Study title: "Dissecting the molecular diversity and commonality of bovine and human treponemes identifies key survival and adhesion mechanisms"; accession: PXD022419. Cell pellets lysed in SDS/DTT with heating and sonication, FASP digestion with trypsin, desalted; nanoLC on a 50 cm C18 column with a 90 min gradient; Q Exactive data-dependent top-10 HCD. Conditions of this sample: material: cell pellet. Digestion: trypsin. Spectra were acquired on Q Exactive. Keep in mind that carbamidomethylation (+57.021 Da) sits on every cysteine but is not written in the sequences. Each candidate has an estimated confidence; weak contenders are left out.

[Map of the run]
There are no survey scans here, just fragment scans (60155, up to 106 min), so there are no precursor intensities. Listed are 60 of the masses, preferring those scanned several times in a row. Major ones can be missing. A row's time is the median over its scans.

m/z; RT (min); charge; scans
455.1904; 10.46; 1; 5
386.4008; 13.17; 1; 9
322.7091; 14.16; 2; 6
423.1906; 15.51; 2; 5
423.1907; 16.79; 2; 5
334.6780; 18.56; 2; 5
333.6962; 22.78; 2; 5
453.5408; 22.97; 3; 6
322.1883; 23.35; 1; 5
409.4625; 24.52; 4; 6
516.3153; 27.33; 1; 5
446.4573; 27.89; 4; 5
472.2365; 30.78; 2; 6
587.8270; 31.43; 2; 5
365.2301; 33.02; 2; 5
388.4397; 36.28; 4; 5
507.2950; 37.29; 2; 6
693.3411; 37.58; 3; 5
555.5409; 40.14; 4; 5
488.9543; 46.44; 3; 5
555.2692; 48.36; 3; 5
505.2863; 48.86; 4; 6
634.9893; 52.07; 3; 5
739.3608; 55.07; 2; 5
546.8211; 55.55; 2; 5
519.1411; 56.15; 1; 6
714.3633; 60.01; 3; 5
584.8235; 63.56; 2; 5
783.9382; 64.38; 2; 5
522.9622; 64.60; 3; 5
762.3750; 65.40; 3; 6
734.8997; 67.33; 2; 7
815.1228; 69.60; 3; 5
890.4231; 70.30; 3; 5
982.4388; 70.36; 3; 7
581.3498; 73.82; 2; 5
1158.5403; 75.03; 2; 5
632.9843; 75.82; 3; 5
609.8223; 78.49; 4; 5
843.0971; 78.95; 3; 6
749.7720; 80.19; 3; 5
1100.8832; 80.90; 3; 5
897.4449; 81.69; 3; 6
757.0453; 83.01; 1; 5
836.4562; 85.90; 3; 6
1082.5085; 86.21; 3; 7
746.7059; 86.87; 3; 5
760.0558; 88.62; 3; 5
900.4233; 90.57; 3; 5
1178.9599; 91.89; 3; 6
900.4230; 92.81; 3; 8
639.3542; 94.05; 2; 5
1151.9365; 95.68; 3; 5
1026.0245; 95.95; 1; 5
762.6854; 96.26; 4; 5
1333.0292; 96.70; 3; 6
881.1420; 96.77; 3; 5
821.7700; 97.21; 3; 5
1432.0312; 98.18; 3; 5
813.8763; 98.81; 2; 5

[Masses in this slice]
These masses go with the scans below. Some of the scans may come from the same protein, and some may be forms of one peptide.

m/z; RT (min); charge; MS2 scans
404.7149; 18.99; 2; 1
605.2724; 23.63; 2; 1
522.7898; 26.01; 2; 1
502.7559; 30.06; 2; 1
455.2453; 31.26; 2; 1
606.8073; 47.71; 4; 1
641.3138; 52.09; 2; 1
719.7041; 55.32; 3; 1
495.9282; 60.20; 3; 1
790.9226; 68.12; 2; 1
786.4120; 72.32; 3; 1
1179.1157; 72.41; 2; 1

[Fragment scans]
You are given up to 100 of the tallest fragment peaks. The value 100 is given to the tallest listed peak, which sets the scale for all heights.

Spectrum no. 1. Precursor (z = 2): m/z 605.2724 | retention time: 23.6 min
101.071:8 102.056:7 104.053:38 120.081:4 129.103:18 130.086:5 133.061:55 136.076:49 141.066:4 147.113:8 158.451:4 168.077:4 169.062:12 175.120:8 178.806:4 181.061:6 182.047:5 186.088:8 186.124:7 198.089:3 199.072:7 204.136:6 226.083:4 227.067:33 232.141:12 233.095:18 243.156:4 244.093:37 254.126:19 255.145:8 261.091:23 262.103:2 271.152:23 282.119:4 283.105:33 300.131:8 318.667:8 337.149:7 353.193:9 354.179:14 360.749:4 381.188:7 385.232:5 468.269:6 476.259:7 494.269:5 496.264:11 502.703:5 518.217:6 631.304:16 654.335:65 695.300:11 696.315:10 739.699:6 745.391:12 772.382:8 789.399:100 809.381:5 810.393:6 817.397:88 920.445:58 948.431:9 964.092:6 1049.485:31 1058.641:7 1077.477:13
Putative peptide: RNPQTGYMEN, near certain
Assigned peaks:
- imm(Q), 101.071
- imm(E), 102.056
- imm(M), 104.053
- y1, 133.061
- imm(Y), 136.076
- int. ME-CO, 233.095
- a2, 243.156
- y2-H2O, 244.093
- b2-NH3, 254.126
- int. ME, 261.091
- y2, 262.103
- b2, 271.152
- b6-H2O 2+, 318.667
- a4, 468.269
- b4, 496.264
- b6, 654.335
- a7, 789.399
- b7, 817.397
- a8, 920.445
- b8, 948.431
- a9, 1049.485
- b9, 1077.477

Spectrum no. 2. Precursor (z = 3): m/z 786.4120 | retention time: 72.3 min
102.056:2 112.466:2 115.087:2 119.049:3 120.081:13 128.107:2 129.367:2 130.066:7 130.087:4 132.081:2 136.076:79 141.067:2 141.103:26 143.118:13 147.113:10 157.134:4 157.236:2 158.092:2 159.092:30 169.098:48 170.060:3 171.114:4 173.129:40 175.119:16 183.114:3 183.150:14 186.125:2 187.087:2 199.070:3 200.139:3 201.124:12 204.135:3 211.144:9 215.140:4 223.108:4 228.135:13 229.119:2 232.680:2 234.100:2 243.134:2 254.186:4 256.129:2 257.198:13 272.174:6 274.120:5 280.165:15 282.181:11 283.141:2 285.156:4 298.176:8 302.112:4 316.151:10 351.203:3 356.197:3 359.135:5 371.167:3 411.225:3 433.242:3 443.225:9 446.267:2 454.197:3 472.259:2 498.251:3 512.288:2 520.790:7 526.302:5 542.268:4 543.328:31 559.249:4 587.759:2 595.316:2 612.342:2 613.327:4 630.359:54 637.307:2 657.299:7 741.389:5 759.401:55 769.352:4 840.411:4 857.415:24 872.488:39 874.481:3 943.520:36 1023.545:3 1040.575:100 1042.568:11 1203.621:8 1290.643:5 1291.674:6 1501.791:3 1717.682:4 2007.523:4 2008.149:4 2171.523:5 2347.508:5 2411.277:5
Putative peptide: SIDWGLNAPISYPAIESPASLR, near certain
Assigned peaks:
- imm(E), 102.056
- imm(Y), 136.076
- int. AP-CO, 141.103
- int. GL-CO, 143.118
- y1-NH3, 158.092
- imm(W), 159.092
- int. AP, 169.098
- int. GL, 171.114
- a2, 173.129
- y1, 175.119
- b2-H2O, 183.114
- int. PI-CO, 183.150
- int. LN-CO, 200.139
- b2, 201.124
- int. PI, 211.144
- int. IE-CO, 215.140
- int. LN, 228.135
- int. ID, 229.119
- int. IE, 243.134
- int. SPA, 256.129
- int. DW-CO, 274.120
- int. PIS-H2O, 280.165
- int. API, 282.181
- int. NAP, 283.141
- int. GLN, 285.156
- int. PIS, 298.176
- int. DW, 302.112
- b3, 316.151
- int. DWG, 359.135
- int. PAIE, 411.225
- y9 2+, 472.259
- y10 2+, 520.790
- y5-NH3, 526.302
- y5, 543.328
- b5, 559.249
- y6-H2O, 612.342
- y6-NH3, 613.327
- y6, 630.359
- y7-H2O, 741.389
- y7, 759.401
- b7-NH3, 769.352
- b8, 857.415
- y8, 872.488
- y9, 943.520
- y10-NH3, 1023.545
- y10, 1040.575

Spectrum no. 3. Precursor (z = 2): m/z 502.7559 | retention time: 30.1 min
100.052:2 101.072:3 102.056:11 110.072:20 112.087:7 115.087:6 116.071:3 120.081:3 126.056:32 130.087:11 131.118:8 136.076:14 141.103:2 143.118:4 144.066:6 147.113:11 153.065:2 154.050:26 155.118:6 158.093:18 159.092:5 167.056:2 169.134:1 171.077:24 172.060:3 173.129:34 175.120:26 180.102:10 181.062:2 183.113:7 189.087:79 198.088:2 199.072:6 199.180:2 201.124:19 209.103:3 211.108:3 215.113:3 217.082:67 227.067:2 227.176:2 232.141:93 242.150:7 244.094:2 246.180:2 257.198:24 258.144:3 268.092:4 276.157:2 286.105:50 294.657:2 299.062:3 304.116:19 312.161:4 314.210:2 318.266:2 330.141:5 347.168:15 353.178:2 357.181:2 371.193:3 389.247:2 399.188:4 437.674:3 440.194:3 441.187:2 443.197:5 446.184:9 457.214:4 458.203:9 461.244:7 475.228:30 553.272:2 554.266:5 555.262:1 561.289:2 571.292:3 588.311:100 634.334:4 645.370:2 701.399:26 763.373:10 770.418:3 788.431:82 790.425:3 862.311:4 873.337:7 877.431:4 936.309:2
Putative peptide: SESILQDGR, near certain
Assigned peaks:
- imm(Q), 101.072
- imm(E), 102.056
- imm(R-NH3), 112.087
- y1-NH3, 158.093
- int. SI-CO, 173.129
- y1, 175.120
- int. SI-H2O, 183.113
- a2, 189.087
- b2-H2O, 199.072
- int. IL-CO, 199.180
- int. SI, 201.124
- y2-NH3, 215.113
- b2, 217.082
- int. IL, 227.176
- y2, 232.141
- int. LQ, 242.150
- int. QD, 244.094
- b3-H2O, 286.105
- y5 2+, 294.657
- b3, 304.116
- int. SIL, 314.210
- y3-NH3, 330.141
- y3, 347.168
- int. LQD, 357.181
- b4-H2O, 399.188
- y4-H2O, 457.214
- y4-NH3, 458.203
- y4, 475.228
- y5-NH3, 571.292
- y5, 588.311
- y6, 701.399
- y7-H2O, 770.418
- y7, 788.431

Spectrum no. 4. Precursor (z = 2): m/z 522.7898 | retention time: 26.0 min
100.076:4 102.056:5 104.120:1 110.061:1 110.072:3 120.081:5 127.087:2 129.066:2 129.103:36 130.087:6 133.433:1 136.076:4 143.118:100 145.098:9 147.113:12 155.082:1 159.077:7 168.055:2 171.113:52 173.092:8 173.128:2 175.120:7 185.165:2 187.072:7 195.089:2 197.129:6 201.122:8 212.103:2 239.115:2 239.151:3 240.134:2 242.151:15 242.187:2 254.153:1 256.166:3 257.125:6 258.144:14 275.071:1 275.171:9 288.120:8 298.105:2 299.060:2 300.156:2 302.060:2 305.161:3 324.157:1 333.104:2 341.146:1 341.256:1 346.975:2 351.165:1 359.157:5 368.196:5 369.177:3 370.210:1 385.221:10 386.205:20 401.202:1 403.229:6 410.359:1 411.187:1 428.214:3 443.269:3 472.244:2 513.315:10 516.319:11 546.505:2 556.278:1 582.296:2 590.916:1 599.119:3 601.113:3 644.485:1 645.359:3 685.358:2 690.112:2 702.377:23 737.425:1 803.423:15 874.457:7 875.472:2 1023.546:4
Putative peptide: GLATGEIQQK, near certain
Assigned peaks:
- imm(E), 102.056
- y1-H2O, 129.103
- y1-NH3, 130.087
- a2, 143.118
- int. AT-CO, 145.098
- y1, 147.113
- int. AT-H2O, 155.082
- int. TG, 159.077
- b2, 171.113
- int. AT, 173.092
- int. GE, 187.072
- b3, 242.151
- int. QQ, 257.125
- y2-NH3, 258.144
- y2, 275.171
- int. TGE, 288.120
- int. GEI, 300.156
- int. ATGE, 359.157
- int. IQQ, 370.210
- y3-H2O, 385.221
- y3-NH3, 386.205
- int. TGEI, 401.202
- y3, 403.229
- int. GEIQ, 428.214
- y4, 516.319
- y5, 645.359
- y6-NH3, 685.358
- y6, 702.377
- y7, 803.423
- y8, 874.457

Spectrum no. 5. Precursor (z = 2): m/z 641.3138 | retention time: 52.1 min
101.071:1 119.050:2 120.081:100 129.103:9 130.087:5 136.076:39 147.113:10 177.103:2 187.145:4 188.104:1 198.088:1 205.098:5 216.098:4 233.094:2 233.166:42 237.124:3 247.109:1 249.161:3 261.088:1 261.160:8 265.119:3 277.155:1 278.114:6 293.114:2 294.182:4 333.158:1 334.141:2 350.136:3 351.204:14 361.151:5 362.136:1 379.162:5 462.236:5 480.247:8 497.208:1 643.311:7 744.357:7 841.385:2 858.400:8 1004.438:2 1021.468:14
Putative peptide: FLYNTYEGFK, near certain
Assigned peaks:
- imm(F), 120.081
- y1-H2O, 129.103
- y1-NH3, 130.087
- imm(Y), 136.076
- y1, 147.113
- int. GF-CO, 177.103
- int. NT-CO, 188.104
- int. NT-H2O, 198.088
- int. GF, 205.098
- int. NT, 216.098
- a2, 233.166
- int. TY-CO, 237.124
- int. TY-H2O, 247.109
- b2, 261.160
- int. TY, 265.119
- y2-NH3, 277.155
- int. YN, 278.114
- int. YE, 293.114
- y2, 294.182
- int. EGF, 334.141
- int. YEG, 350.136
- y3, 351.204
- int. YNT-H2O, 361.151
- int. YNT, 379.162
- y4-H2O, 462.236
- y4, 480.247
- int. YEGF, 497.208
- y5, 643.311
- y6, 744.357
- y7, 858.400
- y8-NH3, 1004.438
- y8, 1021.468

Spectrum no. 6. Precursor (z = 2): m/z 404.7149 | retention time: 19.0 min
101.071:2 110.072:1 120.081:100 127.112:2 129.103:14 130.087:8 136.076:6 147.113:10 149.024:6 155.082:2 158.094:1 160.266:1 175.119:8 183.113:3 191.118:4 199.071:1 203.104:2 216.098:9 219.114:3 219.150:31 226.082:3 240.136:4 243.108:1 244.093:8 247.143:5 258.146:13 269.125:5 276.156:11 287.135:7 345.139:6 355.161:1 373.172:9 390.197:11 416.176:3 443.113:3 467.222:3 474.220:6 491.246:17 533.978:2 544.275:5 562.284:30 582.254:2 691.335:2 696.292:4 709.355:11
Putative peptide: VFATNEK, near certain
Assigned peaks:
- imm(F), 120.081
- y1-H2O, 129.103
- y1-NH3, 130.087
- y1, 147.113
- int. FA-CO, 191.118
- int. TN, 216.098
- int. FA, 219.114
- a2, 219.150
- int. NE-H2O, 226.082
- int. NE, 244.093
- b2, 247.143
- y2-H2O, 258.146
- int. ATN-H2O, 269.125
- y2, 276.156
- int. ATN, 287.135
- int. TNE, 345.139
- y3-NH3, 373.172
- y3, 390.197
- int. ATNE, 416.176
- y4-NH3, 474.220
- y4, 491.246
- y5-H2O, 544.275
- y5, 562.284
- y6-H2O, 691.335
- y6, 709.355

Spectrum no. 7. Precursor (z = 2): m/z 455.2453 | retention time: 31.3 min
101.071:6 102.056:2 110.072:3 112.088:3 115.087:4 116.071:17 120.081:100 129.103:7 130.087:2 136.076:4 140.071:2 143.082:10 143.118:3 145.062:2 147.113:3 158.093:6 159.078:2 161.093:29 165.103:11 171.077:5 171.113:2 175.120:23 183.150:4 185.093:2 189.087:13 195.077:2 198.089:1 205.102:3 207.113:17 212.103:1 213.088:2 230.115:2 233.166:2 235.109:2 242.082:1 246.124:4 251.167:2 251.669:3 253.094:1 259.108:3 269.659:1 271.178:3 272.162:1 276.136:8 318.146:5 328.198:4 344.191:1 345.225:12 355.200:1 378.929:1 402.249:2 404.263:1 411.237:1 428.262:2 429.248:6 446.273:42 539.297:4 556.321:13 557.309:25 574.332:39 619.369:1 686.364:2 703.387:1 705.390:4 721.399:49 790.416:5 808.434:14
Putative peptide: TSFQTGLR, near certain
Assigned peaks:
- imm(Q), 101.071
- imm(R-NH3), 112.088
- imm(F), 120.081
- int. GL-CO, 143.118
- y1-NH3, 158.093
- int. TG, 159.078
- a2, 161.093
- b2-H2O, 171.077
- int. GL, 171.113
- y1, 175.120
- b2, 189.087
- int. SF-CO, 207.113
- int. QT-H2O, 212.103
- int. QT, 230.115
- int. SF, 235.109
- y2-NH3, 271.178
- int. TGL, 272.162
- int. FQ, 276.136
- b3-H2O, 318.146
- y3-NH3, 328.198
- y3, 345.225
- y4-H2O, 428.262
- y4-NH3, 429.248
- y4, 446.273
- y5-H2O, 556.321
- y5-NH3, 557.309
- y5, 574.332
- y6-H2O, 703.387
- y6, 721.399
- y7-H2O, 790.416
- y7, 808.434

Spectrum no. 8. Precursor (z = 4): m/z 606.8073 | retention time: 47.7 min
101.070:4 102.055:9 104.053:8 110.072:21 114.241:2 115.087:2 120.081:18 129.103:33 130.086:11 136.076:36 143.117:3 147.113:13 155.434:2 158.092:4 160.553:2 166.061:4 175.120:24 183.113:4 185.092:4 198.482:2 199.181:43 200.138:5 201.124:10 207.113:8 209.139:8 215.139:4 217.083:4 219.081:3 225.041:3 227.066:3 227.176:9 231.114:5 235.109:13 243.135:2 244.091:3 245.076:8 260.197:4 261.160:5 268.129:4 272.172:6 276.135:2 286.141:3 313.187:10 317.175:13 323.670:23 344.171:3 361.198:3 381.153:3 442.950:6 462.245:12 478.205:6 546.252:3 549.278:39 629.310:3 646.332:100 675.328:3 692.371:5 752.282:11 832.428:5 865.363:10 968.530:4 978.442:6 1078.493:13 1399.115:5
Putative peptide: LLDENGKLTPHQDMSVPSTWR, very likely
Assigned peaks:
- imm(Q), 101.070
- imm(E), 102.055
- imm(M), 104.053
- imm(H), 110.072
- y1-NH3, 158.092
- y1, 175.120
- int. PS, 185.092
- a2, 199.181
- int. LT, 215.139
- int. DE-CO, 217.083
- int. MS, 219.081
- int. DE-H2O, 227.066
- b2, 227.176
- int. EN, 244.091
- int. DE, 245.076
- int. PST-H2O, 268.129
- int. PST, 286.141
- y5 2+, 323.670
- y2-NH3, 344.171
- y2, 361.198
- int. HQD, 381.153
- y3, 462.245
- int. PHQD, 478.205
- y4, 549.278
- y5-NH3, 629.310
- y5, 646.332
- y7, 832.428
- y9, 1078.493

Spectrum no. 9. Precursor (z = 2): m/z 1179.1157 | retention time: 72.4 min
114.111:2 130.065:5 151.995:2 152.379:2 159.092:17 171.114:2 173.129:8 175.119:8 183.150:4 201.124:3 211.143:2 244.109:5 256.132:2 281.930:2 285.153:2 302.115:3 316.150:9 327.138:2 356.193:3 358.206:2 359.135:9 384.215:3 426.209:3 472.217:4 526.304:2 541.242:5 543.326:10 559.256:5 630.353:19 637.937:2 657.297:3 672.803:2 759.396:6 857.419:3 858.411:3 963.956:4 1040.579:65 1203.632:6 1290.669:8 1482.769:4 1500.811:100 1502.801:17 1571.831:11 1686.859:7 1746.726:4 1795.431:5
The same neutral mass as scan 2, at another charge and at about the same time. The peaks in common include scan 2's b3, b5, b8, y1, y5, y6, y7 and y10.
Putative peptide: SIDWGLNAPISYPAIESPASLR, near certain
Assigned peaks:
- imm(W), 159.092
- int. GL, 171.114
- a2, 173.129
- y1, 175.119
- int. PI-CO, 183.150
- b2, 201.124
- int. PI, 211.143
- int. WG, 244.109
- int. SPA, 256.132
- int. DW, 302.115
- b3, 316.150
- int. GLNA, 356.193
- y3-NH3, 358.206
- int. DWG, 359.135
- int. IDWG, 472.217
- y5-NH3, 526.304
- b5-H2O, 541.242
- y5, 543.326
- b5, 559.256
- y6, 630.353
- y7, 759.396
- b8, 857.419
- y10, 1040.579
- y11, 1203.632
- y12, 1290.669
- y14-H2O, 1482.769
- y14, 1500.811
- y15, 1571.831

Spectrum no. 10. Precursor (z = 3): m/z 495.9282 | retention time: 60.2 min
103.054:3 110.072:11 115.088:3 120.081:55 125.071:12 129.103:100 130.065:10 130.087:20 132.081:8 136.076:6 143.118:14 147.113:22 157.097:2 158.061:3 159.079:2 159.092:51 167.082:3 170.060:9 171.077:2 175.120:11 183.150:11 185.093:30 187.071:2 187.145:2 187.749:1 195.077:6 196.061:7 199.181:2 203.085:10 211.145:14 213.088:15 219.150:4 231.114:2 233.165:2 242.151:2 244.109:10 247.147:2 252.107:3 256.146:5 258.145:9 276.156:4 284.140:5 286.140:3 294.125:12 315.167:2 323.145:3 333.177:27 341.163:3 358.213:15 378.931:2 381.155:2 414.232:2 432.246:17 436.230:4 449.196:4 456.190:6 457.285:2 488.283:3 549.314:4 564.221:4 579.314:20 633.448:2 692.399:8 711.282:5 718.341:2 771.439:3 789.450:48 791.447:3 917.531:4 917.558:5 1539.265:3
Putative peptide: HNALLLIFDCNR, very likely
Assigned peaks:
- imm(H), 110.072
- imm(F), 120.081
- y1, 175.120
- b2, 252.107
- b3, 323.145
- b4, 436.230
- y3, 449.196
- b5, 549.314
- y4, 564.221
- y5, 711.282
Further peaks fit a co-eluting peptide: DPWGIKPLFVGEK, charge 3, m/z 495.94; its peaks: y1 147.113, b2 213.088, y2 276.156, y3 333.177, y4 432.246, b4 456.190, y5 579.314, y6 692.399, y7 789.450

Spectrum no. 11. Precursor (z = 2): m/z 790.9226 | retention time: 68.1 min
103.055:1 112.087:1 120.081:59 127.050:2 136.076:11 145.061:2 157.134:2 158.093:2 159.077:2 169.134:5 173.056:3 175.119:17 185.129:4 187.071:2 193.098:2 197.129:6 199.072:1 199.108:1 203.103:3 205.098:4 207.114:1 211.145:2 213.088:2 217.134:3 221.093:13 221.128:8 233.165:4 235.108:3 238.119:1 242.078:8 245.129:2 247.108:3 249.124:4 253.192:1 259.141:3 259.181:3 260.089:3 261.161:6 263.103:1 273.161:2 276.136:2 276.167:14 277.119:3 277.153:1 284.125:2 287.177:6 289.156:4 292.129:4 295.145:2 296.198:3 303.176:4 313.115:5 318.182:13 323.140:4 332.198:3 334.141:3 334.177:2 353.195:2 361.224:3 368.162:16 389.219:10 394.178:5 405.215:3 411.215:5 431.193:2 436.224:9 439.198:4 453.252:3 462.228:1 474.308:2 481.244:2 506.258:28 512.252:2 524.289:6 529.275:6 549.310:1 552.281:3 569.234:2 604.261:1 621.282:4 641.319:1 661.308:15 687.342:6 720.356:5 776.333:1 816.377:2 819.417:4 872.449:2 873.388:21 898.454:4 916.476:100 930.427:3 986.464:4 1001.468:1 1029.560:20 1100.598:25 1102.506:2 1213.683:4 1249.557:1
Putative peptide: YGFLALPVVDTETR, near certain
Assigned peaks:
- imm(R-NH3), 112.087
- imm(F), 120.081
- imm(Y), 136.076
- int. LA-CO, 157.134
- y1-NH3, 158.093
- int. PV-CO, 169.134
- y1, 175.119
- int. LA, 185.129
- a2, 193.098
- int. PV, 197.129
- int. GF, 205.098
- int. LP, 211.145
- b2, 221.093
- int. FL-CO, 233.165
- y2-NH3, 259.141
- int. FL, 261.161
- y2, 276.167
- int. PVV, 296.198
- int. GFL, 318.182
- int. FLA, 332.198
- b3, 368.162
- int. GFLA, 389.219
- y3, 405.215
- a4, 453.252
- b4, 481.244
- y4, 506.258
- a5, 524.289
- b5, 552.281
- y5-NH3, 604.261
- y5, 621.282
- int. PVVDTE, 641.319
- y6, 720.356
- y7, 819.417
- y8, 916.476
- y9, 1029.560
- y10, 1100.598
- y11, 1213.683
Further peaks fit a co-eluting peptide: TFFELTPFGEEAANEGTPEQR, charge 3, m/z 790.70; its peaks: b2 249.124, y2 303.176, y4 529.275, y6 687.342, y8 930.427, y9 1001.468

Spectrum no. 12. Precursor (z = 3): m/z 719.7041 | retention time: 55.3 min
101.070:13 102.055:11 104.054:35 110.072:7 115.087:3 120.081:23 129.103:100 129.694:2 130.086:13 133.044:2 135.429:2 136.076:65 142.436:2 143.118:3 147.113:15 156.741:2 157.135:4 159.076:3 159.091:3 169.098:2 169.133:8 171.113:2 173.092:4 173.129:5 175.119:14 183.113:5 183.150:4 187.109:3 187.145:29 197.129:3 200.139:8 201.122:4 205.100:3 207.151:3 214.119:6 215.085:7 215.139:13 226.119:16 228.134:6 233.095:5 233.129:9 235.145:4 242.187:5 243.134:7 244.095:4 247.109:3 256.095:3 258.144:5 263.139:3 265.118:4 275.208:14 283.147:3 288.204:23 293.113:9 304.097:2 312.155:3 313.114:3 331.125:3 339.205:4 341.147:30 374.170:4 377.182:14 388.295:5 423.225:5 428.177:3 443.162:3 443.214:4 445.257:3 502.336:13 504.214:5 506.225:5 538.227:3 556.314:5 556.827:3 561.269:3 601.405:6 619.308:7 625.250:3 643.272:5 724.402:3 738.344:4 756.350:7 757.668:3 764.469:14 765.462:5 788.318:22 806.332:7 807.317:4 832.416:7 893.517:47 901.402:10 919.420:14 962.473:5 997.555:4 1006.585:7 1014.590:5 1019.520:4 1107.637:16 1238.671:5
Putative peptide: YPQDSAGSLMTIEYVNLKK, near certain
Assigned peaks:
- imm(Q), 101.070
- imm(E), 102.055
- imm(M), 104.054
- y1-H2O, 129.103
- y1-NH3, 130.086
- imm(Y), 136.076
- y1, 147.113
- a2, 233.129
- int. GSL, 258.144
- y2, 275.208
- int. QDS-H2O, 313.114
- int. QDS, 331.125
- int. PQD, 341.147
- int. YVN, 377.182
- y3, 388.295
- int. PQDS, 428.177
- y4, 502.336
- b4, 504.214
- int. EYVN, 506.225
- y5, 601.405
- y6, 764.469
- b8-H2O, 788.318
- b8, 806.332
- y7, 893.517
- b9-H2O, 901.402
- b9, 919.420
- y8, 1006.585
- y9, 1107.637
- y10, 1238.671

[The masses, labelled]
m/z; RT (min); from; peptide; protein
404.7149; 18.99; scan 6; VFATNEK; phosphoserine phosphatase (A0AAE6M7N2)
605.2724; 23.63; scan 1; RNPQTGYMEN; phosphoserine phosphatase (A0AAE6M7N2)
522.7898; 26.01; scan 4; GLATGEIQQK; mgtE
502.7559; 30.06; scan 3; SESILQDGR; phosphoserine phosphatase (A0AAE6M7N2)
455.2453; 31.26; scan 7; TSFQTGLR; phosphoserine phosphatase (A0AAE6M7N2)
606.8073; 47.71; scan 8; LLDENGKLTPHQDMSVPSTWR; phosphoserine phosphatase (A0AAE6M7N2)
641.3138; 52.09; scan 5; FLYNTYEGFK; phosphoserine phosphatase (A0AAE6M7N2)
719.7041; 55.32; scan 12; YPQDSAGSLMTIEYVNLKK; mgtE
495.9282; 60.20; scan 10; HNALLLIFDCNR; phosphoserine phosphatase (A0AAE6M7N2)
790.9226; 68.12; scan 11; YGFLALPVVDTETR; mgtE
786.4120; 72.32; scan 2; SIDWGLNAPISYPAIESPASLR; phosphoserine phosphatase (A0AAE6M7N2)
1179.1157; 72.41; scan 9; SIDWGLNAPISYPAIESPASLR; phosphoserine phosphatase (A0AAE6M7N2)

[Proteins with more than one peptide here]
- Scans 1, 2, 3, 5, 6, 7, 8, 9 and 10: 8 peptides of phosphoserine phosphatase (FUT82_13585, A0AAE6M7N2, Treponema phagedenis). These scans cover residues 2-10, 107-116, 172-193, 201-208, 240-246, 262-282, 321-332 and 356-365 of its 365 residues.
- Scans 4, 11 and 12: 3 peptides of Magnesium transporter MgtE (mgtE, A0AAE6M6E6, Treponema phagedenis). These scans cover residues 127-145, 223-236 and 339-348 of its 448 residues.